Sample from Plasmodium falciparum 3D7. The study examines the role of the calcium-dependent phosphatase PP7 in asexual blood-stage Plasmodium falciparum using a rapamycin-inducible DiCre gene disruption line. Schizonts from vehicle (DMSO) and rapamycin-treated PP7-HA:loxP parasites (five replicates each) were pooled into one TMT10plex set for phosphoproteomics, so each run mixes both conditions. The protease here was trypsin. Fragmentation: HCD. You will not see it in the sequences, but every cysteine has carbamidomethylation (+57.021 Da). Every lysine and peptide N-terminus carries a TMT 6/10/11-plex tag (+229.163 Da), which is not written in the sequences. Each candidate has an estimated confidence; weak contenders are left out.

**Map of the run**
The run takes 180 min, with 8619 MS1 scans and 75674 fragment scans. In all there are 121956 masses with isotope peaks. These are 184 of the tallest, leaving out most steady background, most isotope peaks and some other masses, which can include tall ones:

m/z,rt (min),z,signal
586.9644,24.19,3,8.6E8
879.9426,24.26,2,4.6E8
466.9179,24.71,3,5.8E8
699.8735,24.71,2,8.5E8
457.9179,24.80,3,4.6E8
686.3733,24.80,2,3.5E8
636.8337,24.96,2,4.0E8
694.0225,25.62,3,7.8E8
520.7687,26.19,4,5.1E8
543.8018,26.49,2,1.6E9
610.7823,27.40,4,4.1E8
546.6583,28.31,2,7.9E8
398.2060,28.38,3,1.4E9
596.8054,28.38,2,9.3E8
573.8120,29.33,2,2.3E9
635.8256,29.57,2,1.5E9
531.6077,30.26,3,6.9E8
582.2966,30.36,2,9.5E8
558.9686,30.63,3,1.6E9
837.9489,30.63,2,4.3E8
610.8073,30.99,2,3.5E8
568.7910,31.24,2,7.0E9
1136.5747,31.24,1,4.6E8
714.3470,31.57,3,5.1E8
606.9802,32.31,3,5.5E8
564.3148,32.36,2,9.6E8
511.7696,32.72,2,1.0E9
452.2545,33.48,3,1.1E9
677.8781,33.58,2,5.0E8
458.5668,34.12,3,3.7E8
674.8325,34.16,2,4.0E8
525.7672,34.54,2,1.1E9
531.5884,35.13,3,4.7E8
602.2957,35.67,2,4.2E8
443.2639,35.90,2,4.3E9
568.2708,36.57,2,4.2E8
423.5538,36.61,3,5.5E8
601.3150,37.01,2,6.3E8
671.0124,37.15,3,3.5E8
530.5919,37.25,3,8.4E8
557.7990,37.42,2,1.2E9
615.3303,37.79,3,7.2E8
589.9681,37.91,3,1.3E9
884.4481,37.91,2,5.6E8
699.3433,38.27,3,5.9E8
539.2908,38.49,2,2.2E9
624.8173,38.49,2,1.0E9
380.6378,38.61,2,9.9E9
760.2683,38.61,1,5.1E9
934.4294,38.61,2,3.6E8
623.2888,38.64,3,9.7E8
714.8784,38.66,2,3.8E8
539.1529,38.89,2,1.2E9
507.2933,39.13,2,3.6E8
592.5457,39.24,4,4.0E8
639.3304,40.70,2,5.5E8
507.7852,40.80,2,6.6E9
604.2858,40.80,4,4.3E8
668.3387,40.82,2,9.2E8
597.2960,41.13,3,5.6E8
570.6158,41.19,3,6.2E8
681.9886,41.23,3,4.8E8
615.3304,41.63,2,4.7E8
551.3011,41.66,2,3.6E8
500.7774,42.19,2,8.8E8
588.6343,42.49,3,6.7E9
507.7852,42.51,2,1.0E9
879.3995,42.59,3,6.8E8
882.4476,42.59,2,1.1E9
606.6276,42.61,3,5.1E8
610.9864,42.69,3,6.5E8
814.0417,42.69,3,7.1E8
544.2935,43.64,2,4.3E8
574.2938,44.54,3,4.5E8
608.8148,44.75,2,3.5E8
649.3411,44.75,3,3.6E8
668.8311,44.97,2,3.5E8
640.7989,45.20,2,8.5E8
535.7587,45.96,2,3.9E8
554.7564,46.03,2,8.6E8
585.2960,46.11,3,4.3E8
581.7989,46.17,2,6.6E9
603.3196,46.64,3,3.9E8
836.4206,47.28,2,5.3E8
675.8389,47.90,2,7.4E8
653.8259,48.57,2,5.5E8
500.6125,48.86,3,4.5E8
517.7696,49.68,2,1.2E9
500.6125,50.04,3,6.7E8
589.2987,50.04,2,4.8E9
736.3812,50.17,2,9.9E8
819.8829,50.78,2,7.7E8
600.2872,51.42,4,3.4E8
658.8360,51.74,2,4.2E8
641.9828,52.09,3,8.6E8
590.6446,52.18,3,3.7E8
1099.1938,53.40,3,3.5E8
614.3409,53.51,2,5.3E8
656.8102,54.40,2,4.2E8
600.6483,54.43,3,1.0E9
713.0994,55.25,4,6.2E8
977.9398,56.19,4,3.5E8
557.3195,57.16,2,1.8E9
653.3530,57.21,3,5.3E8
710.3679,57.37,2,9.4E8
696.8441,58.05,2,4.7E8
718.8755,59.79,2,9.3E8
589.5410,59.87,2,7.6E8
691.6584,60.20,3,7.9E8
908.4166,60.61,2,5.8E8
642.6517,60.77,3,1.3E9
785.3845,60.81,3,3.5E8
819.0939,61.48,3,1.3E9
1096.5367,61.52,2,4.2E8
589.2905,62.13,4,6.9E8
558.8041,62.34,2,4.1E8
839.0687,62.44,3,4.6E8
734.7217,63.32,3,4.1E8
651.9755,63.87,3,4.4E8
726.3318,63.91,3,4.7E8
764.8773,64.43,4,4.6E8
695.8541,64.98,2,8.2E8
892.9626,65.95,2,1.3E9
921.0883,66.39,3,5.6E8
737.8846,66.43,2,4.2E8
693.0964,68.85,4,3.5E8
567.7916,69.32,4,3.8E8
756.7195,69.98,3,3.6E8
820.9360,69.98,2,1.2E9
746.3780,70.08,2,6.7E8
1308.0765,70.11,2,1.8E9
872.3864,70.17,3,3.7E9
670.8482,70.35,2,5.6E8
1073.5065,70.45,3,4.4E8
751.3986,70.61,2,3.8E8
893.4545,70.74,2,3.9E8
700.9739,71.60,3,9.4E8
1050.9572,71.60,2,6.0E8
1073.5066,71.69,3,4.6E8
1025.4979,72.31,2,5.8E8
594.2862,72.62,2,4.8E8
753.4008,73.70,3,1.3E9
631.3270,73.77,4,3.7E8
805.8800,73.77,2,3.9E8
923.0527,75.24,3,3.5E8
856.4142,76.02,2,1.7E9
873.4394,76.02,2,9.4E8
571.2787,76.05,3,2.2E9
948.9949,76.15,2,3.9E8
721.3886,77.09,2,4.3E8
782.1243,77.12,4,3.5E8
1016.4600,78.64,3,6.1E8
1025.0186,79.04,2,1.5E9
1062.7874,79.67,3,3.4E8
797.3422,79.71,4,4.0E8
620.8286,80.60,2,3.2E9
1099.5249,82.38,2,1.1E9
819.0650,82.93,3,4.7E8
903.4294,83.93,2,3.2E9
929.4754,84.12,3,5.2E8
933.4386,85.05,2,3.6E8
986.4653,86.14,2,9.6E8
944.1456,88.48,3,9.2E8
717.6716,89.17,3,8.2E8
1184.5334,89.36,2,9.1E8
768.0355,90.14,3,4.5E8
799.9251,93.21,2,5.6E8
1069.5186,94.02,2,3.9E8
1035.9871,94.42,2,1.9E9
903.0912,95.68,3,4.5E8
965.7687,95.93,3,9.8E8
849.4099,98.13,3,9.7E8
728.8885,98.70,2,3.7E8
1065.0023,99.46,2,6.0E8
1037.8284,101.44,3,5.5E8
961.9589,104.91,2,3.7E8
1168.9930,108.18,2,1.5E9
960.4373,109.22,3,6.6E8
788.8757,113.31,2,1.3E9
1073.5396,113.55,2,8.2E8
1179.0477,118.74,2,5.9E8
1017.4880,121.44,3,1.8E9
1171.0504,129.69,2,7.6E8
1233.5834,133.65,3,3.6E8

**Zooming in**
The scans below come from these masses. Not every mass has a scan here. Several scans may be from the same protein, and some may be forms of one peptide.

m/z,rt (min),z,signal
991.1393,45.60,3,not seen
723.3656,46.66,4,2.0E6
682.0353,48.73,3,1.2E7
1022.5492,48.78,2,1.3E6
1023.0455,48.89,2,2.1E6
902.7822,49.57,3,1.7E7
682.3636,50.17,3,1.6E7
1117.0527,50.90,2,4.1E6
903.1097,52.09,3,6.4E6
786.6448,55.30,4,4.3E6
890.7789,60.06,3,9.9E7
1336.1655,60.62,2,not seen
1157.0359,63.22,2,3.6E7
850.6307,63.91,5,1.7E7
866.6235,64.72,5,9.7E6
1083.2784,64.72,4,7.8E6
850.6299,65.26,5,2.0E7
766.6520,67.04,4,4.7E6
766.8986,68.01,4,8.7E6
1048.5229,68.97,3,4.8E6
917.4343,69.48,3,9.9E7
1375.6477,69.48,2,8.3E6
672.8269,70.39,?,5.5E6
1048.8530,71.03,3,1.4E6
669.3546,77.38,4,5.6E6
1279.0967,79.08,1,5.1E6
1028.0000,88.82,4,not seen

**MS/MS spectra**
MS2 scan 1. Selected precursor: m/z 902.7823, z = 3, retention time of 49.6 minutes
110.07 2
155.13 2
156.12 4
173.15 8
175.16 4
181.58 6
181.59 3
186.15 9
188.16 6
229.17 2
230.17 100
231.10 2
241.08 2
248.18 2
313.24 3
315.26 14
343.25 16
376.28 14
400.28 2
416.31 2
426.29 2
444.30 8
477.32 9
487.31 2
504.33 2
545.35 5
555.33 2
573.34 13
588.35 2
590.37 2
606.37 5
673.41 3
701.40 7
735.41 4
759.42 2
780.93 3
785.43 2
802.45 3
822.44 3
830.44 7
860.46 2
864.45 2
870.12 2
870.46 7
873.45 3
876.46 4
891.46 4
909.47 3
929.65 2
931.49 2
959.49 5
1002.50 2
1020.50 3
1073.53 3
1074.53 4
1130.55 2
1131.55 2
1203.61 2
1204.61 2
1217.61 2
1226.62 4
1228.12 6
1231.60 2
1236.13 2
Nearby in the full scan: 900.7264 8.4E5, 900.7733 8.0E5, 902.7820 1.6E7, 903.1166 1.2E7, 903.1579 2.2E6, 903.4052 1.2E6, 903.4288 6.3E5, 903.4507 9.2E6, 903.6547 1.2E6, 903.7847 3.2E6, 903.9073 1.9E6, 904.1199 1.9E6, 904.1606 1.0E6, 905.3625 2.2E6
Leading candidate: LTEQEENGTKES(+79.97)SEETK (prob. 0.70); else LTEQEENGT(+79.97)KESSEETK (prob. 0.25)
Protein: Mature parasite-infected erythrocyte surface antigen (PF3D7_0500800, Q8I492)
Ion assignments (top candidate): 230.17 intact tag | 315.26 a1 | 343.25 b1 | 376.28 y1 | 416.31 a2 | 426.29 b2-H2O | 444.30 b2 | 477.32 y2 | 545.35 a3 | 555.33 b3-H2O | 573.34 b3 | 588.35 y3-H2O | 606.37 y3 | 673.41 a4 | 701.40 b4 | 735.41 y4 | 802.45 a5 | 822.44 y5 | 830.44 b5 | 870.12 p-H3PO4+++ | 891.46 y6-H3PO4 | 931.49 a6 | 959.49 b6 | 1020.50 y7-H3PO4 | 1073.53 b7 | 1074.53 b7 isotope | 1130.55 b8 | 1131.55 b8 isotope | 1203.61 a9 | 1204.61 a9 isotope | 1231.60 b9

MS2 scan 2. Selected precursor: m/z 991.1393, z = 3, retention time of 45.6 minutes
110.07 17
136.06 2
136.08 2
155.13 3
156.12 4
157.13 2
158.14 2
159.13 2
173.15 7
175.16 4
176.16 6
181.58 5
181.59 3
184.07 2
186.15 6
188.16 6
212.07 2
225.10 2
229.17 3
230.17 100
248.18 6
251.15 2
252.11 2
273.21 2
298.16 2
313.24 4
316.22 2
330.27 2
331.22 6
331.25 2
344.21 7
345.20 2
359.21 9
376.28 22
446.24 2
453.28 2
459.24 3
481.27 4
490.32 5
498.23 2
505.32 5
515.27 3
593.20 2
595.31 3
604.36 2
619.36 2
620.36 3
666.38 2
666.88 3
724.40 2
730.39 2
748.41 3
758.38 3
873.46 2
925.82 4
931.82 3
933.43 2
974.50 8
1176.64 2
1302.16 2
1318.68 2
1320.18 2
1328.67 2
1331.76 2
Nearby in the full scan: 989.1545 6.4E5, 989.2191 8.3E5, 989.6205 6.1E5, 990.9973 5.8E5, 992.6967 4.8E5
Leading candidate: ESS(+79.97)EET(+79.97)KDDKPEENEK isolated at M+1 (prob. 0.95)
Protein: Mature parasite-infected erythrocyte surface antigen (PF3D7_0500800, Q8I492)
Ion assignments: 230.17 intact tag | 331.22 a1 | 359.21 b1 | 376.28 y1 | 446.24 b2 | 505.32 y2 | 515.27 b3-H3PO4 | 619.36 y3 | 620.36 y3 isotope | 666.38 y7++ | 666.88 y7++ isotope | 748.41 y4 | 974.50 y6 | 1331.76 y7

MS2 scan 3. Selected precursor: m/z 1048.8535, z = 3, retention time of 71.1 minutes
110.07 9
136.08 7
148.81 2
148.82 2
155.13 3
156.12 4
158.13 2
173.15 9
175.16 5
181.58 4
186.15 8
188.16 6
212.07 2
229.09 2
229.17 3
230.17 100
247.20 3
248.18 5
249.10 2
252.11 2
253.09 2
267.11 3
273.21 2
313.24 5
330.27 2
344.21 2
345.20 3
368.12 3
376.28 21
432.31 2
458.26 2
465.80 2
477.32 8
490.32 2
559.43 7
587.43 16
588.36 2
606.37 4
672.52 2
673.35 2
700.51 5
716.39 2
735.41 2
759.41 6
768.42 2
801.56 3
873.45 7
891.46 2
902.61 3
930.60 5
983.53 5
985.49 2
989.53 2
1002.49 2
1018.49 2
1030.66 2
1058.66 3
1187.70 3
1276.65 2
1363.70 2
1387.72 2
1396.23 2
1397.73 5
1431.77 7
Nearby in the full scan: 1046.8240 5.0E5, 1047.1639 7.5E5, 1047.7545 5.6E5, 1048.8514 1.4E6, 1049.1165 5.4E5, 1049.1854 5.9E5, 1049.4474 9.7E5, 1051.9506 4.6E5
Leading candidate: KLTEQEEN(+0.98)GT(+79.97)KES(+79.97)SEETK (prob. 0.90)
Protein: Mature parasite-infected erythrocyte surface antigen (PF3D7_0500800, Q8I492)
Ion assignments: 230.17 intact tag | 376.28 y1 | 465.80 b4++ | 477.32 y2 | 559.43 a1 | 587.43 b1 | 588.36 y3-H2O | 606.37 y3 | 672.52 a2 | 700.51 b2 | 716.39 b8++ | 735.41 y4 | 801.56 b3 | 891.46 y6-H3PO4 | 902.61 a4 | 930.60 b4 | 1030.66 a5 | 1058.66 b5 | 1187.70 b6 | 1431.77 b8

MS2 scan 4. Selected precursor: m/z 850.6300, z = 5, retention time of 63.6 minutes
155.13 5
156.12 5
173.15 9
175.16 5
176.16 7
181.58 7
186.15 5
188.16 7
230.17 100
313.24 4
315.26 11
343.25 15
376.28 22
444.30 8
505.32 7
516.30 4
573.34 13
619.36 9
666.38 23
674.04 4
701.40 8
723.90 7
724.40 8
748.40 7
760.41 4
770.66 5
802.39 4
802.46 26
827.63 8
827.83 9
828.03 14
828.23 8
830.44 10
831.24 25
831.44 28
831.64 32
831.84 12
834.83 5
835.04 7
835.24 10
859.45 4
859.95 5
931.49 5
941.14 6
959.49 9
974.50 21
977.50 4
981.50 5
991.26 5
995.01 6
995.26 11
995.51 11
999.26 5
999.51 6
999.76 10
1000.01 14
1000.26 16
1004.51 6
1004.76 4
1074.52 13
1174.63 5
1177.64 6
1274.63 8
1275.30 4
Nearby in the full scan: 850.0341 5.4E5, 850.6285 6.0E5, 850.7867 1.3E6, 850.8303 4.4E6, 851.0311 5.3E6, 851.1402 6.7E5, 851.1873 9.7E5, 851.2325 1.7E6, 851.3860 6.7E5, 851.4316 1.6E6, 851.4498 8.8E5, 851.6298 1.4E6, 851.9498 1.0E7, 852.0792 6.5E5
Leading candidate: LTEQEENGTKESS(+79.97)EETKDDKPEENEK (prob. 0.35); else LTEQEENGTKES(+79.97)SEETKDDKPEENEK (prob. 0.25); else LTEQEENGTKESSEET(+79.97)KDDKPEENEK (prob. 0.20); else LTEQEENGT(+79.97)KESSEETKDDKPEENEK (prob. 0.10)
Protein: Mature parasite-infected erythrocyte surface antigen (PF3D7_0500800, Q8I492)
Ion assignments (top candidate): 230.17 intact tag | 315.26 a1 | 343.25 b1 | 376.28 y1 | 444.30 b2 | 505.32 y2 | 573.34 b3 | 619.36 y3 | 666.38 y7++ | 674.04 y11+++ | 701.40 b4 | 723.90 y8++ | 724.40 y8++ isotope | 748.40 y4 | 830.44 b5 | 859.45 b11++ | 859.95 b11++ isotope | 959.49 b6 | 974.50 y6

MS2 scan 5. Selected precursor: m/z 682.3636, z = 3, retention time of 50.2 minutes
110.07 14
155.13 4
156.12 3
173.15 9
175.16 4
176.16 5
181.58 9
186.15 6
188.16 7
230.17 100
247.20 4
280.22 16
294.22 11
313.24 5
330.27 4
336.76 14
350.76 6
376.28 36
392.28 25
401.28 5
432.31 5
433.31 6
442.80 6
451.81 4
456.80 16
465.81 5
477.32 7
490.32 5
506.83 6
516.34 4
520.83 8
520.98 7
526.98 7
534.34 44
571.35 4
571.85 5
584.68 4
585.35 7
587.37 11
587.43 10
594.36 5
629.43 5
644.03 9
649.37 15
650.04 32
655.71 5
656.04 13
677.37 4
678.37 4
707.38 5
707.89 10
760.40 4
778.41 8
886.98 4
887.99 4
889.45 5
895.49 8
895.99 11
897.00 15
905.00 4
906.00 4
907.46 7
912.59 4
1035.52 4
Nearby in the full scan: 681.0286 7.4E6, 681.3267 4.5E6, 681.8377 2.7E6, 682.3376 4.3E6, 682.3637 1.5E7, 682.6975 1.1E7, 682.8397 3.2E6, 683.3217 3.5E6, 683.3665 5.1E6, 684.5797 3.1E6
Leading candidate: KLT(+79.97)EQEENGTK isolated at M+1 (prob. 0.65); else KLTEQEEN(+0.98)GT(+79.97)K (prob. 0.25)
Protein: Mature parasite-infected erythrocyte surface antigen (PF3D7_0500800, Q8I492)
Ion assignments (top candidate): 230.17 intact tag | 294.22 b1++ | 350.76 b2++ | 376.28 y1 | 392.28 b3-H3PO4++ | 456.80 b4-H3PO4++ | 477.32 y2 | 516.34 y3-H2O | 520.83 b5-H3PO4++ | 534.34 y3 | 585.35 b6-H3PO4++ | 587.43 b1 | 649.37 p-H3PO4+++ | 760.40 y5-NH3 | 889.45 y6-NH3 | 912.59 b4-H3PO4

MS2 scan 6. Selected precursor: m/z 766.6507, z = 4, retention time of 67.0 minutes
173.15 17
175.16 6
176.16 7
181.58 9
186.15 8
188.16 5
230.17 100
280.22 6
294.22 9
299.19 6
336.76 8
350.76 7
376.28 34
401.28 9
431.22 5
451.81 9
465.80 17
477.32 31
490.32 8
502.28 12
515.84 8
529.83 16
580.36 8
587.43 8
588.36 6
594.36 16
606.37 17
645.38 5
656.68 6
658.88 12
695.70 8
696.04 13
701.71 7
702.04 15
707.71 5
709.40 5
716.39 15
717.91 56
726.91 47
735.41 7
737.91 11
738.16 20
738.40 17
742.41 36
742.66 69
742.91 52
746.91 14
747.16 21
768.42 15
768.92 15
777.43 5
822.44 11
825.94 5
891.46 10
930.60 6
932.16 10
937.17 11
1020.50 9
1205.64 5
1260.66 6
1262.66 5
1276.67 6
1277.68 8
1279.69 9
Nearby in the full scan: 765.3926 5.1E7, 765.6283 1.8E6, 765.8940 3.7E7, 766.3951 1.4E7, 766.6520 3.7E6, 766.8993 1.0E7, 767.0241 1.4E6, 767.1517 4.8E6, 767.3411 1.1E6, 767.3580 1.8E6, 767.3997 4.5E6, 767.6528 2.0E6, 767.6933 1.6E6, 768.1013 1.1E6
Compared with scan 3, the neutral mass is about 80.96 Da lighter. Shared peaks include scan 3's b1, b4, b4++, y1, y2, y3 and y4.
Leading candidate: KLTEQEENGTKES(+79.97)SEETK (prob. 0.85); else KLTEQEENGT(+79.97)KESSEETK (prob. 0.10)
Protein: Mature parasite-infected erythrocyte surface antigen (PF3D7_0500800, Q8I492)
Ion assignments (top candidate): 230.17 intact tag | 294.22 b1++ | 350.76 b2++ | 376.28 y1 | 401.28 b3++ | 465.80 b4++ | 477.32 y2 | 529.83 b5++ | 587.43 b1 | 588.36 y3-H2O | 594.36 b6++ | 606.37 y3 | 645.38 int(GTKE) | 658.88 b7++ | 735.41 y4 | 768.42 y10-H3PO4++ | 768.92 y10-H3PO4++ isotope | 822.44 y5 | 891.46 y6-H3PO4 | 930.60 b4 | 1020.50 y7-H3PO4

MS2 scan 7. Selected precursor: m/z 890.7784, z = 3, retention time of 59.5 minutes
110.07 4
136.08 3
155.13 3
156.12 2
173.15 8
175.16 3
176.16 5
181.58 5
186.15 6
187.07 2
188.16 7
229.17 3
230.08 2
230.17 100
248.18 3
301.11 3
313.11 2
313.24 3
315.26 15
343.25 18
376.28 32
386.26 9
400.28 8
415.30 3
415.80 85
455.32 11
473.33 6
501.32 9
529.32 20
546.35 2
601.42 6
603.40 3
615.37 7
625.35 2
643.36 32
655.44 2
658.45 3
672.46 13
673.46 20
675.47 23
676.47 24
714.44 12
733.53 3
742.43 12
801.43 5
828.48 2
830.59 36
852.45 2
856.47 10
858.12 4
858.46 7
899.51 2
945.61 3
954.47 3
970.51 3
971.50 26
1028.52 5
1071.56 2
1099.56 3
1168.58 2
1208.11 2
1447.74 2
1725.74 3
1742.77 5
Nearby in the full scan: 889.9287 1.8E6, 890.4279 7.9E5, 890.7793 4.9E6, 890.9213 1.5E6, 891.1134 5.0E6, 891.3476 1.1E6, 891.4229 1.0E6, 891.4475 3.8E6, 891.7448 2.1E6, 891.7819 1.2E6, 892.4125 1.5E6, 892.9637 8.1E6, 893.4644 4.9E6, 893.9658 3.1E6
Leading candidate: LGENVNDGAS(+79.97)ENSEDPKK (prob. 0.65); else LGENVNDGASENS(+79.97)EDPKK (prob. 0.35)
Protein: Mature parasite-infected erythrocyte surface antigen (PF3D7_0500800, Q8I492)
Ion assignments (top candidate): 187.07 int(GE) | 230.08 int(ND) | 230.17 intact tag | 301.11 int(GEN) | 315.26 a1 | 343.25 b1 | 376.28 y1 | 400.28 b2 | 415.80 y3++ | 455.32 int(PK) | 501.32 a3 | 529.32 b3 | 615.37 a4 | 625.35 b4-H2O | 643.36 b4 | 714.44 a5 | 733.53 y2 | 742.43 b5 | 801.43 y11-H3PO4++ | 828.48 a6 | 830.59 y3 | 856.47 b6 | 858.12 p-H3PO4+++ | 858.46 p-H3PO4+++ isotope | 945.61 y4 | 954.47 b7-NH3 | 971.50 b7 | 1028.52 b8 | 1071.56 a9 | 1099.56 b9 | 1168.58 b10-H3PO4 | 1742.77 b15-H3PO4

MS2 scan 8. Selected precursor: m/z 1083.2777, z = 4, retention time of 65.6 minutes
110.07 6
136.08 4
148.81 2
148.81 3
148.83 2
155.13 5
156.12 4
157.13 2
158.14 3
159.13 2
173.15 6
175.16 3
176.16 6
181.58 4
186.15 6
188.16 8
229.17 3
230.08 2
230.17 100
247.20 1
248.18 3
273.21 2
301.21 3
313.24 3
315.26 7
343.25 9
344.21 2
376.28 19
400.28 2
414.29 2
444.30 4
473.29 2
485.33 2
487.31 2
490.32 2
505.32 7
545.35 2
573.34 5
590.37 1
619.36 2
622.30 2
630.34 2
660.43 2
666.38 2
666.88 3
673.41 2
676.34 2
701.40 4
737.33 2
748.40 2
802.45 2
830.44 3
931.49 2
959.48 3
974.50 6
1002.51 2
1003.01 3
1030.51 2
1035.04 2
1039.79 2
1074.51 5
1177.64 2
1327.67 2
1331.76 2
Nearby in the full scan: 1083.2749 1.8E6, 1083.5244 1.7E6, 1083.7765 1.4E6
Leading candidate: LTEQEEN(+0.98)GT(+79.97)KES(+79.97)SEETKDDKPEENEK (prob. 0.55); else LTEQEENGTKES(+79.97)S(+79.97)EETKDDKPEENEK isolated at M+1 (prob. 0.10); else LTEQEENGTKES(+79.97)SEET(+79.97)KDDKPEENEK isolated at M+1 (prob. 0.05); else LTEQEENGTKESS(+79.97)EET(+79.97)KDDKPEENEK isolated at M+1 (prob. 0.05)
Protein: Mature parasite-infected erythrocyte surface antigen (PF3D7_0500800, Q8I492), if the peptide is right
Ion assignments (top candidate): 230.17 intact tag | 315.26 a1 | 343.25 b1 | 376.28 y1 | 444.30 b2 | 487.31 y2-H2O | 505.32 y2 | 545.35 a3 | 573.34 b3 | 619.36 y3 | 666.38 y7++ | 666.88 y7++ isotope | 673.41 a4 | 701.40 b4 | 748.40 y4 | 802.45 a5 | 830.44 b5 | 959.48 b6 | 974.50 y6 | 1074.51 b7 | 1331.76 y7

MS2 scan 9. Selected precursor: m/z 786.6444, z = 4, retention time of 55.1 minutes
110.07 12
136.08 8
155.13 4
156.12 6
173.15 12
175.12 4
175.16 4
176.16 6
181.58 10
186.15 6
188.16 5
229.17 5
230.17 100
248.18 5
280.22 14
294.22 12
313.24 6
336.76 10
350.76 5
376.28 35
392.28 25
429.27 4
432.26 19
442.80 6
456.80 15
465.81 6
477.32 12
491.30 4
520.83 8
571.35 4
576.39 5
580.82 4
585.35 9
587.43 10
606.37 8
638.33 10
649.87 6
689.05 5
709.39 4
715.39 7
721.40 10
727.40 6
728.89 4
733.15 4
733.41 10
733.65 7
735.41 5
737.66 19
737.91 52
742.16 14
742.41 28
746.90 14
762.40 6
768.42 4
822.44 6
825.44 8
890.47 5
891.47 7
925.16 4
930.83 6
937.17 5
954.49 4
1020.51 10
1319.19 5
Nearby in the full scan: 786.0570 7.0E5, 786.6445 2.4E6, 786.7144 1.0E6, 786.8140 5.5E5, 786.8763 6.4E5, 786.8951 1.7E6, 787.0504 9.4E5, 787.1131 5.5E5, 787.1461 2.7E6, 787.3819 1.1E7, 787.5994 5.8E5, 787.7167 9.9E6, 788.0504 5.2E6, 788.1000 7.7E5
Compared with scan 6, the neutral mass is about 79.97 Da heavier. The peaks in common include scan 6's b1, b1++, b2++, y1, y2, y3, y4 and y5.
Leading candidate: KLT(+79.97)EQEENGTKES(+79.97)SEETK (prob. 0.85); else KLT(+79.97)EQEENGT(+79.97)KESSEETK (prob. 0.05); else KLT(+79.97)EQEENGTKESS(+79.97)EETK (prob. 0.05)
Protein: Mature parasite-infected erythrocyte surface antigen (PF3D7_0500800, Q8I492)
Ion assignments (top candidate): 230.17 intact tag | 294.22 b1++ | 350.76 b2++ | 376.28 y1 | 392.28 b3-H3PO4++ | 456.80 b4-H3PO4++ | 477.32 y2 | 520.83 b5-H3PO4++ | 585.35 b6-H3PO4++ | 587.43 b1 | 606.37 y3 | 649.87 b7-H3PO4++ | 735.41 y4 | 768.42 y10-H3PO4++ | 822.44 y5 | 825.44 y11-H3PO4++ | 891.47 y6-H3PO4 | 954.49 y13-H3PO4++ | 1020.51 y7-H3PO4

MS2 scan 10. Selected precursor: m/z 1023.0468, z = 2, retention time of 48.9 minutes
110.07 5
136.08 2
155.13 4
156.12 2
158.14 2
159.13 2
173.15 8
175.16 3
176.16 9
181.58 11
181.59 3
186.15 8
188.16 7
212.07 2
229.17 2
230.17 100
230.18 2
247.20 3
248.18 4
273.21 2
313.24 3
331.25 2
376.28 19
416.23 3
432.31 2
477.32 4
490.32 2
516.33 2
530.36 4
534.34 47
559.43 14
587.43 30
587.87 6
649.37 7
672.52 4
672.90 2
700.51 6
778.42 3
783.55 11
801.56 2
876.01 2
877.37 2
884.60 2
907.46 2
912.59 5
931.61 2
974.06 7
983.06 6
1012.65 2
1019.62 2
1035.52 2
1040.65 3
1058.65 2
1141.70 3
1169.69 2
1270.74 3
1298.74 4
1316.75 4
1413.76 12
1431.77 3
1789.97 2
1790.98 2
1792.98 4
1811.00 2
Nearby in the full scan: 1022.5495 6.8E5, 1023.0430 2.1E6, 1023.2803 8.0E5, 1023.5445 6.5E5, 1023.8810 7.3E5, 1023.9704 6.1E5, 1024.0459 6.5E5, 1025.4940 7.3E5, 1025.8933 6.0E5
Against scan 3, this peptide measures about 1099.46 Da lighter. Shared peaks include scan 3's b1, b2, b3, b5, b8 and y1.
Leading candidate: KLTEQEEN(+0.98)GT(+79.97)K (prob. 0.70); else KLT(+79.97)EQEENGTK isolated at M+1 (prob. 0.15)
Protein: Mature parasite-infected erythrocyte surface antigen (PF3D7_0500800, Q8I492)
Ion assignments (top candidate): 230.17 intact tag | 376.28 y1 | 516.33 y3-H3PO4 | 559.43 a1 | 587.43 b1 | 672.52 a2 | 700.51 b2 | 783.55 b3-H2O | 801.56 b3 | 912.59 b4-H2O | 974.06 p-H3PO4++ | 1040.65 b5-H2O | 1058.65 b5 | 1169.69 b6-H2O | 1298.74 b7-H2O | 1316.75 b7 | 1413.76 b8-H2O | 1431.77 b8

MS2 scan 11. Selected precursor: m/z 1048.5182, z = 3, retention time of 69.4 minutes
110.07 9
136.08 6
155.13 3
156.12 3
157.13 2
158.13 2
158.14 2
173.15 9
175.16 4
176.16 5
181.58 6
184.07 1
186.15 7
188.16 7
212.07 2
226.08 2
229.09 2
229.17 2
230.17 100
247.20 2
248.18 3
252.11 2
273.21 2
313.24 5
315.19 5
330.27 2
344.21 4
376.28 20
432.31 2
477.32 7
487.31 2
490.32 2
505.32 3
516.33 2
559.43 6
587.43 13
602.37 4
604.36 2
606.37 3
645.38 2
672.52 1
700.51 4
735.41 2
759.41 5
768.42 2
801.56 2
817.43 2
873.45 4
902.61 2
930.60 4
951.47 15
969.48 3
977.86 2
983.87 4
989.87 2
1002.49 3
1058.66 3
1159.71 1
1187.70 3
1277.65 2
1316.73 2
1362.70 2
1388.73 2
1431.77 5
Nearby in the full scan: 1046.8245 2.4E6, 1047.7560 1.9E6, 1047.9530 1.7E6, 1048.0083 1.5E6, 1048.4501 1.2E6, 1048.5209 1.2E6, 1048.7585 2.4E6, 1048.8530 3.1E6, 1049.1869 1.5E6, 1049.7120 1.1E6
Leading candidate: KLTEQEENGTKES(+79.97)S(+79.97)EETK (prob. 0.45); else KLTEQEENGT(+79.97)KES(+79.97)SEETK (prob. 0.20); else KLTEQEENGT(+79.97)KESS(+79.97)EETK (prob. 0.20)
Protein: Mature parasite-infected erythrocyte surface antigen (PF3D7_0500800, Q8I492)
Ion assignments (top candidate): 230.17 intact tag | 376.28 y1 | 477.32 y2 | 516.33 int(GTK) | 559.43 a1 | 587.43 b1 | 606.37 y3 | 645.38 int(GTKE) | 672.52 a2 | 700.51 b2 | 735.41 y4 | 801.56 b3 | 902.61 a4 | 930.60 b4 | 1058.66 b5 | 1159.71 a6 | 1187.70 b6

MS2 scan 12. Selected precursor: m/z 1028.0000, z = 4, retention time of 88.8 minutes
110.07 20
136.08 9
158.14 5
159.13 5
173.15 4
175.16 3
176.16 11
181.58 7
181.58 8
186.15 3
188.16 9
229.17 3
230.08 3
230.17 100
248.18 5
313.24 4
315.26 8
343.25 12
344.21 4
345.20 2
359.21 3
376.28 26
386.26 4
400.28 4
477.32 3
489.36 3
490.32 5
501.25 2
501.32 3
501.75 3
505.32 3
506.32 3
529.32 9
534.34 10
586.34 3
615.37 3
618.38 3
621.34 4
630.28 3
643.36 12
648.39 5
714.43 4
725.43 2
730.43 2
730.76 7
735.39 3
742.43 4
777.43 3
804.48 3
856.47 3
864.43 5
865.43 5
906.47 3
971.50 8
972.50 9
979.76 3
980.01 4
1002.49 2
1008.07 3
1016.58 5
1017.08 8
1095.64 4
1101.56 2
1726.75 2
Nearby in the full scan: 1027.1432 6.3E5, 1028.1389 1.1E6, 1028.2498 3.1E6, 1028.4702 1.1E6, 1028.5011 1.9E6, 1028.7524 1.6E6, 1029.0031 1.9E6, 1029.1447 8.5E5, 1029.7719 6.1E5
Leading candidate: LGENVNDGAS(+79.97)ENS(+79.97)EDPKKLTEQEENGTK (prob. 0.35); else LGENVNDGAS(+79.97)ENSEDPKKLT(+79.97)EQEENGTK (prob. 0.30); else LGENVNDGASENS(+79.97)EDPKKLT(+79.97)EQEENGTK (prob. 0.30)
Protein: Mature parasite-infected erythrocyte surface antigen (PF3D7_0500800, Q8I492)
Ion assignments (top candidate): 230.17 intact tag | 315.26 a1 | 343.25 b1 | 376.28 y1 | 400.28 b2 | 477.32 y2 | 501.32 a3 | 529.32 b3 | 534.34 y3 | 615.37 a4 | 643.36 b4 | 648.39 y4 | 714.43 a5 | 730.43 y13+++ | 742.43 b5 | 777.43 y5 | 856.47 b6 | 906.47 y6 | 971.50 b7 | 972.50 b7 isotope

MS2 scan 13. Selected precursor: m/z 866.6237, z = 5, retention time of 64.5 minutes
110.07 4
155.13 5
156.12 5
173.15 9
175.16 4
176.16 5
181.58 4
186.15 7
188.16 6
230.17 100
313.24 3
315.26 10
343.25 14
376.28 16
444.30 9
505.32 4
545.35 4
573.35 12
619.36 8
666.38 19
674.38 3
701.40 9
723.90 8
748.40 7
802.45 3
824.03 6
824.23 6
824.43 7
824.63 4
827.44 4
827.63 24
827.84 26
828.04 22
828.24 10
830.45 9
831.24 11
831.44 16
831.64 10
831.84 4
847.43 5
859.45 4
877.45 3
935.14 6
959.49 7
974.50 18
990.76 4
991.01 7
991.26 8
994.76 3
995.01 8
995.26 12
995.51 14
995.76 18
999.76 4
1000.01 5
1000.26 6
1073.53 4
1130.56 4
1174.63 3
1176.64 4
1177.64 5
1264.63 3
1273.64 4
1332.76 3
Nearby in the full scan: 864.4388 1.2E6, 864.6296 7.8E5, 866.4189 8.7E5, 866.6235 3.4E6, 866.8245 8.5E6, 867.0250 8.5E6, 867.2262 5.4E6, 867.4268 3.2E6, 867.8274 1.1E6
Leading candidate: LTEQEENGTKES(+79.97)S(+79.97)EETKDDKPEENEK (prob. 0.30); else LTEQEENGTKESS(+79.97)EET(+79.97)KDDKPEENEK (prob. 0.30); else LTEQEENGTKES(+79.97)SEET(+79.97)KDDKPEENEK (prob. 0.20); else LTEQEENGT(+79.97)KES(+79.97)SEETKDDKPEENEK (prob. 0.05)
Protein: Mature parasite-infected erythrocyte surface antigen (PF3D7_0500800, Q8I492)
Ion assignments (top candidate): 230.17 intact tag | 315.26 a1 | 343.25 b1 | 376.28 y1 | 444.30 b2 | 505.32 y2 | 545.35 a3 | 573.35 b3 | 619.36 y3 | 666.38 y7++ | 701.40 b4 | 723.90 y8++ | 748.40 y4 | 802.45 a5 | 830.45 b5 | 859.45 b11++ | 877.45 y5 | 959.49 b6 | 974.50 y6 | 1073.53 b7 | 1130.56 b8

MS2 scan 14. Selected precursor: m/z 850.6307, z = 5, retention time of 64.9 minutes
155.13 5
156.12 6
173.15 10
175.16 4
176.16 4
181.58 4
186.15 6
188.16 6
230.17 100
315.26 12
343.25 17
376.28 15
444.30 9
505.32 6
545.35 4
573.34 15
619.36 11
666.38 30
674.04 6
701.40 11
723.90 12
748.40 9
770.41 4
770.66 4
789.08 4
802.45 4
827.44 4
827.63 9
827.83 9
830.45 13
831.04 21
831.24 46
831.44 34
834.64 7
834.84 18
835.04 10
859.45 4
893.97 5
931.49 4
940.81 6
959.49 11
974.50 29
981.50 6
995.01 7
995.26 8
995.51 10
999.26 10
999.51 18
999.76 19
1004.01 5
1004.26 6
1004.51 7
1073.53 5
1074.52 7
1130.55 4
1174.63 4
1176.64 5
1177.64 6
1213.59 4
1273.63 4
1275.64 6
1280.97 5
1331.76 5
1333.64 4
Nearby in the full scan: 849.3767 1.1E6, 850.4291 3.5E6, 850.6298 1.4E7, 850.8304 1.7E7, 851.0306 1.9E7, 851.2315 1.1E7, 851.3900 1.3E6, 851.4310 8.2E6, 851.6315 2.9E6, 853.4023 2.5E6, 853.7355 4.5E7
Leading candidate: LTEQEENGTKES(+79.97)SEETKDDKPEENEK (prob. 0.50); else LTEQEENGT(+79.97)KESSEETKDDKPEENEK (prob. 0.35); else LTEQEENGTKESS(+79.97)EETKDDKPEENEK (prob. 0.10); else LTEQEENGTKESSEET(+79.97)KDDKPEENEK (prob. 0.05)
Protein: Mature parasite-infected erythrocyte surface antigen (PF3D7_0500800, Q8I492)
Ion assignments (top candidate): 230.17 intact tag | 315.26 a1 | 343.25 b1 | 376.28 y1 | 444.30 b2 | 505.32 y2 | 545.35 a3 | 573.34 b3 | 619.36 y3 | 666.38 y7++ | 674.04 y11+++ | 701.40 b4 | 723.90 y8++ | 748.40 y4 | 789.08 y14+++ | 802.45 a5 | 830.45 b5 | 831.04 p-H3PO4^5 | 831.24 p-H3PO4^5 isotope | 831.44 p-H3PO4^5 2nd isotope | 859.45 b11++ | 893.97 b12-H3PO4++ | 931.49 a6 | 959.49 b6 | 974.50 y6 | 1073.53 b7 | 1130.55 b8 | 1213.59 b9-H2O | 1331.76 y7

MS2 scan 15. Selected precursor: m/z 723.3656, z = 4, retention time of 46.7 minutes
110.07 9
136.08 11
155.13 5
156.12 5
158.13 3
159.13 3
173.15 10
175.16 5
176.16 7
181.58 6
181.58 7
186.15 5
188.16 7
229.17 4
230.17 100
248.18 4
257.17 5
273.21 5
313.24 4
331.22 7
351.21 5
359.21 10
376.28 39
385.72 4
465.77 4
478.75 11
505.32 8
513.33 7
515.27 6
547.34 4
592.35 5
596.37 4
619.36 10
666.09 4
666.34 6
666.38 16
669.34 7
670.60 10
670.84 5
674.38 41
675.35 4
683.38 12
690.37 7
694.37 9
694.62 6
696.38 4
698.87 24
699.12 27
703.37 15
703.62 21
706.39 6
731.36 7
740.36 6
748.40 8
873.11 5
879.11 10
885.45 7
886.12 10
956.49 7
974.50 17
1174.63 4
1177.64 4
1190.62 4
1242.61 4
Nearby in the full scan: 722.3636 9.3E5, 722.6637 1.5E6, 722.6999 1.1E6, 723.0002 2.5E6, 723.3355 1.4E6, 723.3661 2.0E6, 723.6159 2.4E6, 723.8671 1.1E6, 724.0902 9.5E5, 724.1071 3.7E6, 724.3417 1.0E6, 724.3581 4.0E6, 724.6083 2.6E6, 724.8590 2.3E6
Leading candidate: ESS(+79.97)EETKDDKPEENEK (prob. 0.45); else ES(+79.97)SEETKDDKPEENEK (prob. 0.35); else ESSEET(+79.97)KDDKPEENEK (prob. 0.15)
Protein: Mature parasite-infected erythrocyte surface antigen (PF3D7_0500800, Q8I492)
Ion assignments (top candidate): 230.17 intact tag | 331.22 a1 | 359.21 b1 | 376.28 y1 | 505.32 y2 | 515.27 b3-H3PO4 | 619.36 y3 | 666.38 y7++ | 698.87 p-H3PO4++++ | 699.12 p-H3PO4++++ isotope | 731.36 b9-H3PO4++ | 748.40 y4 | 956.49 y6-H2O | 974.50 y6

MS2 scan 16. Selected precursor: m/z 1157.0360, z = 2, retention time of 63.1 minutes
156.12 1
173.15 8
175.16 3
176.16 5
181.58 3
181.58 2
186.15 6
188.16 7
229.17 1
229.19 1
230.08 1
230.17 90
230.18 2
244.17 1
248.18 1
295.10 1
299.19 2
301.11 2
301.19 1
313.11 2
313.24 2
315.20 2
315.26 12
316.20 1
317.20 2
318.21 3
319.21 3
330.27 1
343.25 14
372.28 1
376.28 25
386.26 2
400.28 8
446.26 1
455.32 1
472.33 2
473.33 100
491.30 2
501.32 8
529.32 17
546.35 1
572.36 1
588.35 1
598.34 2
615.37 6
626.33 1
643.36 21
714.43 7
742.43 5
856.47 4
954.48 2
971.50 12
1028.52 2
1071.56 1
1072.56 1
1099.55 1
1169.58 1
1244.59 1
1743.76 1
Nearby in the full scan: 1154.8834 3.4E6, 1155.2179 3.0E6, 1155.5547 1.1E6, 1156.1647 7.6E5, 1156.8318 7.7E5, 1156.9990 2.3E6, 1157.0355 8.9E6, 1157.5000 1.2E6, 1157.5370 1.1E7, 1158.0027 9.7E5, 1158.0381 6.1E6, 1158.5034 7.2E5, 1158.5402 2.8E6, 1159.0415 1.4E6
Leading candidate: LGENVNDGAS(+79.97)ENSEDPK (prob. 0.50); else LGENVNDGASENS(+79.97)EDPK (prob. 0.50)
Protein: Mature parasite-infected erythrocyte surface antigen (PF3D7_0500800, Q8I492)
Ion assignments (top candidate): 230.08 int(ND) | 230.17 intact tag | 301.11 int(GEN) | 315.26 a1 | 343.25 b1 | 372.28 a2 | 376.28 y1 | 400.28 b2 | 455.32 y2-H2O | 473.33 y2 | 501.32 a3 | 529.32 b3 | 588.35 y3 | 615.37 a4 | 626.33 b4-NH3 | 643.36 b4 | 714.43 a5 | 742.43 b5 | 856.47 b6 | 954.48 b7-NH3 | 971.50 b7 | 1028.52 b8 | 1071.56 a9 | 1072.56 a9 isotope | 1099.55 b9 | 1244.59 y10-H3PO4

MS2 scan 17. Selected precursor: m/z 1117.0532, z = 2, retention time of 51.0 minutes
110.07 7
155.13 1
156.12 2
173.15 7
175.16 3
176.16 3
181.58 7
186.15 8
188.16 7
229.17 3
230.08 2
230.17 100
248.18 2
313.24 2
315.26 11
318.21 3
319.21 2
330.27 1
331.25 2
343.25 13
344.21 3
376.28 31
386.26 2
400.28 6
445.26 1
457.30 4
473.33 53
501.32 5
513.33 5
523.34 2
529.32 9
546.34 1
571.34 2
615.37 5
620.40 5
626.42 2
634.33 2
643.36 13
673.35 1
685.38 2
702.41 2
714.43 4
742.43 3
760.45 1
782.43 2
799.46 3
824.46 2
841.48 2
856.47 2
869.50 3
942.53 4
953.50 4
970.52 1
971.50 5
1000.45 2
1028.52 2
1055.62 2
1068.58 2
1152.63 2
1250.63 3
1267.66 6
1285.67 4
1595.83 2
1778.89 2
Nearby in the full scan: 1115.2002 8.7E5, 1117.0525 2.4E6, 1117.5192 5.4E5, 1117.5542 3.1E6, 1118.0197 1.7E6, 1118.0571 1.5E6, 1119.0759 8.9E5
Leading candidate: LGENVNDGASENSEDPK (prob. 0.99)
Protein: Mature parasite-infected erythrocyte surface antigen (PF3D7_0500800, Q8I492)
Ion assignments: 230.17 intact tag | 315.26 a1 | 343.25 b1 | 376.28 y1 | 400.28 b2 | 473.33 y2 | 501.32 a3 | 529.32 b3 | 615.37 a4 | 643.36 b4 | 714.43 a5 | 742.43 b5 | 856.47 b6 | 953.50 b7-H2O | 971.50 b7 | 1028.52 b8

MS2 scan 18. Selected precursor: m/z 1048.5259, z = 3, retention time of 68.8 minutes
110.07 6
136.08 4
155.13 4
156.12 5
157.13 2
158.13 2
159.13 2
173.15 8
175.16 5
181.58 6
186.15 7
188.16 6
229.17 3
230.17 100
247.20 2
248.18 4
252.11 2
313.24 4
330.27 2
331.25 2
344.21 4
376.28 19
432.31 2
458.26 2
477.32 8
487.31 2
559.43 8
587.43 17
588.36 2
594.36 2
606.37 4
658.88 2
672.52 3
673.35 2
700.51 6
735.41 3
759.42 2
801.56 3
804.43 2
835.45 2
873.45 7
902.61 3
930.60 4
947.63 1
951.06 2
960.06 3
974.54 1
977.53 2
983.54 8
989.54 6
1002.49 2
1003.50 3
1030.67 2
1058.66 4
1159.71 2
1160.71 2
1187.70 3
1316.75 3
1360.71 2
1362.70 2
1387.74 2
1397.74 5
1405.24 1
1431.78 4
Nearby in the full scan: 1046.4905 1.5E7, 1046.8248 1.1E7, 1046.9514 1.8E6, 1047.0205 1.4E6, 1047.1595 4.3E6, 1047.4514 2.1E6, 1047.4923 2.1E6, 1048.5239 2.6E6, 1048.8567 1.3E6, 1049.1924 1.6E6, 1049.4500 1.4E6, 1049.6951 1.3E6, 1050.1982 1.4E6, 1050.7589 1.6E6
Same neutral mass as scan 9, at another charge, but 14 min later. A modification may sit on another residue here, which would move the fragments between the two sites. Recurring here: scan 9's b1, y1, y2, y3 and y4.
Leading candidate: KLTEQEENGTKES(+79.97)S(+79.97)EETK (prob. 0.65); else KLTEQEENGT(+79.97)KESS(+79.97)EETK (prob. 0.25); else KLTEQEENGT(+79.97)KES(+79.97)SEETK (prob. 0.10)
Protein: Mature parasite-infected erythrocyte surface antigen (PF3D7_0500800, Q8I492)
Ion assignments (top candidate): 230.17 intact tag | 376.28 y1 | 477.32 y2 | 559.43 a1 | 587.43 b1 | 588.36 y3-H2O | 594.36 b6++ | 606.37 y3 | 658.88 b7++ | 672.52 a2 | 700.51 b2 | 735.41 y4 | 801.56 b3 | 804.43 y5-H3PO4 | 902.61 a4 | 930.60 b4 | 1030.67 a5 | 1058.66 b5 | 1159.71 a6 | 1160.71 a6 isotope | 1187.70 b6 | 1316.75 b7

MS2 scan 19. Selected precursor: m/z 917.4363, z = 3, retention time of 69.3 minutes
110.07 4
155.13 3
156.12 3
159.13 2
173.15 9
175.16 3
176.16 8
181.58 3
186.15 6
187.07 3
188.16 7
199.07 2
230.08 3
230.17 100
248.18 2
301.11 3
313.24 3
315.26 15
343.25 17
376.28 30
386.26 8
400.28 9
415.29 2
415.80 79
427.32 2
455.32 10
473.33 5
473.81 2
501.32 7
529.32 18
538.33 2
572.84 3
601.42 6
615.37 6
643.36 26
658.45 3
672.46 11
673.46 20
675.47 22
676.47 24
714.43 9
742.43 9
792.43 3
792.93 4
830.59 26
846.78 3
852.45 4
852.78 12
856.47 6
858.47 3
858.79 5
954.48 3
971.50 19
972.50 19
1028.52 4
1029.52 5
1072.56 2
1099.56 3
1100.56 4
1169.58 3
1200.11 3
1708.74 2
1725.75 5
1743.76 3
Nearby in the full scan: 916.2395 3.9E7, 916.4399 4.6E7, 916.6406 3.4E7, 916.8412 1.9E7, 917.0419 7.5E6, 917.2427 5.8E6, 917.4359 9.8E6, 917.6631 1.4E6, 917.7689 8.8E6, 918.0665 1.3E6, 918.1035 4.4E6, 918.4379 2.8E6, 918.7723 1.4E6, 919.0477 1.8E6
Relative to scan 17, the neutral mass is about 517.20 Da heavier. Recurring here: that scan's b2, b3, b4, b5, b6, b7, b8 and y1.
Leading candidate: LGENVNDGAS(+79.97)ENS(+79.97)EDPKK (prob. 0.98)
Protein: Mature parasite-infected erythrocyte surface antigen (PF3D7_0500800, Q8I492)
Ion assignments: 187.07 int(GE) | 230.08 int(ND) | 230.17 intact tag | 301.11 int(GEN) | 315.26 a1 | 343.25 b1 | 376.28 y1 | 400.28 b2 | 415.80 y3++ | 427.32 int(PK-CO) | 455.32 int(PK) | 501.32 a3 | 529.32 b3 | 615.37 a4 | 643.36 b4 | 714.43 a5 | 742.43 b5 | 830.59 y3 | 856.47 b6 | 954.48 b7-NH3 | 971.50 b7 | 972.50 b7 isotope | 1028.52 b8 | 1099.56 b9 | 1100.56 b9 isotope

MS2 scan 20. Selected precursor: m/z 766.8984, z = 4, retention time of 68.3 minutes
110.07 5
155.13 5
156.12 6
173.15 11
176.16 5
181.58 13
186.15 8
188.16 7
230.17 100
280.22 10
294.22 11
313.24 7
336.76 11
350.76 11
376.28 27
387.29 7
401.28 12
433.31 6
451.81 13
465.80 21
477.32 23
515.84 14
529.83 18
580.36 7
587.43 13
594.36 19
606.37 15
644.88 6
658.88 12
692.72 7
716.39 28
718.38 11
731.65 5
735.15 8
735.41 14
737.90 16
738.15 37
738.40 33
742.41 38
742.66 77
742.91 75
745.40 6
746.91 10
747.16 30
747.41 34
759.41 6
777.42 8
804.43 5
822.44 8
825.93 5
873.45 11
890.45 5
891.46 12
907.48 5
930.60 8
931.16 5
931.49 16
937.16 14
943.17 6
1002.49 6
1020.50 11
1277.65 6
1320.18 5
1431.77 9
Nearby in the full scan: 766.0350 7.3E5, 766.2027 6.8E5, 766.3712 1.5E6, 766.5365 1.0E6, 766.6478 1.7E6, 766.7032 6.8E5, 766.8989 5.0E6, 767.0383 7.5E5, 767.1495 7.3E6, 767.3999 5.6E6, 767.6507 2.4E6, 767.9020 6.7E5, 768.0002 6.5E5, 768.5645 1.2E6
Compared with scan 3, this peptide measures about 79.97 Da lighter. The peaks in common include that scan's b4, b4++, b8, b8++, y1, y2, y3 and y4.
Leading candidate: KLTEQEEN(+0.98)GT(+79.97)KESSEETK (prob. 0.90)
Protein: Mature parasite-infected erythrocyte surface antigen (PF3D7_0500800, Q8I492)
Ion assignments: 230.17 intact tag | 294.22 b1++ | 350.76 b2++ | 376.28 y1 | 401.28 b3++ | 465.80 b4++ | 477.32 y2 | 529.83 b5++ | 587.43 b1 | 594.36 b6++ | 606.37 y3 | 658.88 b7++ | 716.39 b8++ | 718.38 y4-NH3 | 735.41 y4 | 742.41 p-H3PO4++++ | 742.66 p-H3PO4++++ isotope | 742.91 p-H3PO4++++ 2nd isotope | 804.43 y5-H2O | 822.44 y5 | 825.93 y11-H3PO4++ | 890.45 y12-H3PO4++ | 891.46 y6-H2O | 930.60 b4 | 1020.50 y7-H2O | 1431.77 b8

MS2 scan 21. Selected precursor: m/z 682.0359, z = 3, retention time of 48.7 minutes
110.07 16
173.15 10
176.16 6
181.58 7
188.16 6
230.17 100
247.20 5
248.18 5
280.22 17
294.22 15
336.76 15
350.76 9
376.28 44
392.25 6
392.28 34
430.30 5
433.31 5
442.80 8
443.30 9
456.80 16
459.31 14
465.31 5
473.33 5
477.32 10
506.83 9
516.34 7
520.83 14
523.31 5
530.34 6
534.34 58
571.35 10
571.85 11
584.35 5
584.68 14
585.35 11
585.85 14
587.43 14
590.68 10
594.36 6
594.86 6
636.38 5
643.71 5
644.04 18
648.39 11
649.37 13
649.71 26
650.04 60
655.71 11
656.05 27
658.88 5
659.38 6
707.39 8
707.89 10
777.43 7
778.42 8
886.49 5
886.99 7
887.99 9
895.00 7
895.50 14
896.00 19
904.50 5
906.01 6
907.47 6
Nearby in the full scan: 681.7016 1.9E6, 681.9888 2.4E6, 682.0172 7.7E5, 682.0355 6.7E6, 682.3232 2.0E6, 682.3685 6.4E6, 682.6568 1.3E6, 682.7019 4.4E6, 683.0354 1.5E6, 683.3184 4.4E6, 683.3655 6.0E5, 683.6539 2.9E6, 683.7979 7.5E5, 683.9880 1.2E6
Compared with scan 6, the neutral mass is about 1019.49 Da lighter. Recurring here: scan 6's b1, b1++, b2++, y1 and y2.
Leading candidate: KLT(+79.97)EQEENGTK (prob. 0.99)
Protein: Mature parasite-infected erythrocyte surface antigen (PF3D7_0500800, Q8I492)
Ion assignments: 230.17 intact tag | 294.22 b1++ | 350.76 b2++ | 376.28 y1 | 392.28 b3-H3PO4++ | 456.80 b4-H3PO4++ | 459.31 y2-H2O | 477.32 y2 | 516.34 y3-H2O | 520.83 b5-H3PO4++ | 534.34 y3 | 585.35 b6-H3PO4++ | 585.85 b6-H3PO4++ isotope | 587.43 b1 | 648.39 y4 | 649.37 p-H3PO4+++ | 649.71 p-H3PO4+++ isotope | 777.43 y5

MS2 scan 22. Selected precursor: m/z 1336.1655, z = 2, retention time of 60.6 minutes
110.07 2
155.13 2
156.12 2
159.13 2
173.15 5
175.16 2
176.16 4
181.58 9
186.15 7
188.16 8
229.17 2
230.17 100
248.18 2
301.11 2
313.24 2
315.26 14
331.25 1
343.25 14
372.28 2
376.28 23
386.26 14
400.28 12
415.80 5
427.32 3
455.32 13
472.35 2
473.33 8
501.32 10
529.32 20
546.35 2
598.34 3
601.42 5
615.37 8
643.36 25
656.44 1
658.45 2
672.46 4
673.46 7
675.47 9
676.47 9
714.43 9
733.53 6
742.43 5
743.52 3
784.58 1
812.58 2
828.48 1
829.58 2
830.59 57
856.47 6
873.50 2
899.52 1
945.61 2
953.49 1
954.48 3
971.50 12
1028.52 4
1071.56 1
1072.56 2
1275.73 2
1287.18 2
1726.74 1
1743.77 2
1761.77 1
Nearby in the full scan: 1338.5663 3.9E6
Leading candidate: LGENVNDGAS(+79.97)ENSEDPKK isolated at M+1 (prob. 0.95)
Protein: Mature parasite-infected erythrocyte surface antigen (PF3D7_0500800, Q8I492)
Ion assignments: 230.17 intact tag | 301.11 int(GEN) | 315.26 a1 | 343.25 b1 | 372.28 a2 | 376.28 y1 | 400.28 b2 | 427.32 int(PK-CO) | 455.32 int(PK) | 501.32 a3 | 529.32 b3 | 615.37 a4 | 643.36 b4 | 714.43 a5 | 733.53 y2 | 742.43 b5 | 812.58 y3-H2O | 828.48 a6 | 830.59 y3 | 856.47 b6 | 945.61 y4 | 953.49 b7-H2O | 954.48 b7-NH3 | 971.50 b7 | 1028.52 b8 | 1275.73 y7

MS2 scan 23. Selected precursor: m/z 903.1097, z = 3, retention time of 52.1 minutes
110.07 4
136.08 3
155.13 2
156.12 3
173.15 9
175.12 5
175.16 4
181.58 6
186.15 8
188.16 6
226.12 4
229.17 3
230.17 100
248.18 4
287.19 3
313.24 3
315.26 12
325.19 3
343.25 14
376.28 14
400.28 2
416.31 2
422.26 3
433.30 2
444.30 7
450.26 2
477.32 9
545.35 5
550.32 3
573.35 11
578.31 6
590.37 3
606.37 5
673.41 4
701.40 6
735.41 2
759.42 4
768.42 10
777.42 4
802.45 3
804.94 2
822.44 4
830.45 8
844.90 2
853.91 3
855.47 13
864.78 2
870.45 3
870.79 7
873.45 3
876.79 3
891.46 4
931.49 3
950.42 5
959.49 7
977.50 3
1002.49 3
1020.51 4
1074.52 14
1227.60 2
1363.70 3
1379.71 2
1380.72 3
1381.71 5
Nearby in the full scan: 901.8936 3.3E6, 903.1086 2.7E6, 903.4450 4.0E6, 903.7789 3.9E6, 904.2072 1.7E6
Against scan 20, this peptide measures about 357.26 Da lighter. Shared peaks include that scan's y1, y2, y3, y4 and y5. Moved by the same mass: that scan's b4 to 573.35 (b3 here), b8 to 1074.52 (b7 here).
Leading candidate: LTEQEEN(+0.98)GT(+79.97)KESSEETK (prob. 0.90)
Protein: Mature parasite-infected erythrocyte surface antigen (PF3D7_0500800, Q8I492)
Ion assignments: 230.17 intact tag | 315.26 a1 | 343.25 b1 | 376.28 y1 | 416.31 a2 | 444.30 b2 | 477.32 y2 | 545.35 a3 | 573.35 b3 | 606.37 y3 | 673.41 a4 | 701.40 b4 | 735.41 y4 | 768.42 y10-H3PO4++ | 802.45 a5 | 822.44 y5 | 830.45 b5 | 870.45 p-H3PO4+++ | 870.79 p-H3PO4+++ isotope | 891.46 y6-H2O | 931.49 a6 | 959.49 b6 | 1002.49 b14-H3PO4++ | 1020.51 y7-H2O | 1074.52 b7

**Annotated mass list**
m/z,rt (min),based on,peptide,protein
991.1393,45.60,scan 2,ESS(+79.97)EET(+79.97)KDDKPEENEK isolated at M+1,Mature parasite-infected erythrocyte surface antigen (Q8I492)
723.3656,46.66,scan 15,ESS(+79.97)EETKDDKPEENEK (site uncertain),Mature parasite-infected erythrocyte surface antigen (Q8I492)
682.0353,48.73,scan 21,KLT(+79.97)EQEENGTK,Mature parasite-infected erythrocyte surface antigen (Q8I492)
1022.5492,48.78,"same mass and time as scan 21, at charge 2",KLT(+79.97)EQEENGTK,Mature parasite-infected erythrocyte surface antigen (Q8I492)
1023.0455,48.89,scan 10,KLTEQEEN(+0.98)GT(+79.97)K (modification uncertain),Mature parasite-infected erythrocyte surface antigen (Q8I492)
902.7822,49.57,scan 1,LTEQEENGTKES(+79.97)SEETK (site uncertain),Mature parasite-infected erythrocyte surface antigen (Q8I492)
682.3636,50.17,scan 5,KLT(+79.97)EQEENGTK isolated at M+1 (modification uncertain),Mature parasite-infected erythrocyte surface antigen (Q8I492)
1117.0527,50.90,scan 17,LGENVNDGASENSEDPK,Mature parasite-infected erythrocyte surface antigen (Q8I492)
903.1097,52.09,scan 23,LTEQEEN(+0.98)GT(+79.97)KESSEETK,Mature parasite-infected erythrocyte surface antigen (Q8I492)
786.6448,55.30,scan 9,KLT(+79.97)EQEENGTKES(+79.97)SEETK (site uncertain),Mature parasite-infected erythrocyte surface antigen (Q8I492)
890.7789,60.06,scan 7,LGENVNDGAS(+79.97)ENSEDPKK (site uncertain),Mature parasite-infected erythrocyte surface antigen (Q8I492)
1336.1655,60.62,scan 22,LGENVNDGAS(+79.97)ENSEDPKK isolated at M+1,Mature parasite-infected erythrocyte surface antigen (Q8I492)
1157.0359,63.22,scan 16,LGENVNDGAS(+79.97)ENSEDPK (site uncertain),Mature parasite-infected erythrocyte surface antigen (Q8I492)
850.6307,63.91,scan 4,LTEQEENGTKESS(+79.97)EETKDDKPEENEK (site uncertain),Mature parasite-infected erythrocyte surface antigen (Q8I492)
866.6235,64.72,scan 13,LTEQEENGTKES(+79.97)S(+79.97)EETKDDKPEENEK (site uncertain),Mature parasite-infected erythrocyte surface antigen (Q8I492)
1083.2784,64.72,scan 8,LTEQEEN(+0.98)GT(+79.97)KES(+79.97)SEETKDDKPEENEK (uncertain),"Mature parasite-infected erythrocyte surface antigen (Q8I492), if the peptide is right"
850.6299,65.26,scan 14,LTEQEENGTKES(+79.97)SEETKDDKPEENEK (site uncertain),Mature parasite-infected erythrocyte surface antigen (Q8I492)
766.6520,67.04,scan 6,KLTEQEENGTKES(+79.97)SEETK (site uncertain),Mature parasite-infected erythrocyte surface antigen (Q8I492)
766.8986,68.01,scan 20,KLTEQEEN(+0.98)GT(+79.97)KESSEETK,Mature parasite-infected erythrocyte surface antigen (Q8I492)
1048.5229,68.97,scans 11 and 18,KLTEQEENGTKES(+79.97)S(+79.97)EETK (site uncertain),Mature parasite-infected erythrocyte surface antigen (Q8I492)
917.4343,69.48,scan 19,LGENVNDGAS(+79.97)ENS(+79.97)EDPKK,Mature parasite-infected erythrocyte surface antigen (Q8I492)
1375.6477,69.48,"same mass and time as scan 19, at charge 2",LGENVNDGAS(+79.97)ENS(+79.97)EDPKK,Mature parasite-infected erythrocyte surface antigen (Q8I492)
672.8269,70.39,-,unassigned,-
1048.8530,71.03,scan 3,KLTEQEEN(+0.98)GT(+79.97)KES(+79.97)SEETK,Mature parasite-infected erythrocyte surface antigen (Q8I492)
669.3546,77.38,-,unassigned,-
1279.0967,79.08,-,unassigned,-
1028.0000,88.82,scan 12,LGENVNDGAS(+79.97)ENS(+79.97)EDPKKLTEQEENGTK (site uncertain),Mature parasite-infected erythrocyte surface antigen (Q8I492)

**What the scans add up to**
- Scans 1, 2, 3, 4, 5, 6, 7, 9, 10, 11, 12, 13, 14, 15, 16, 17, 18, 19, 20, 21, 22 and 23: 8 peptides of Mature parasite-infected erythrocyte surface antigen (PF3D7_0500800, Q8I492). These scans cover residues 374-417 of its 1434 residues. Scan 8 may belong here too.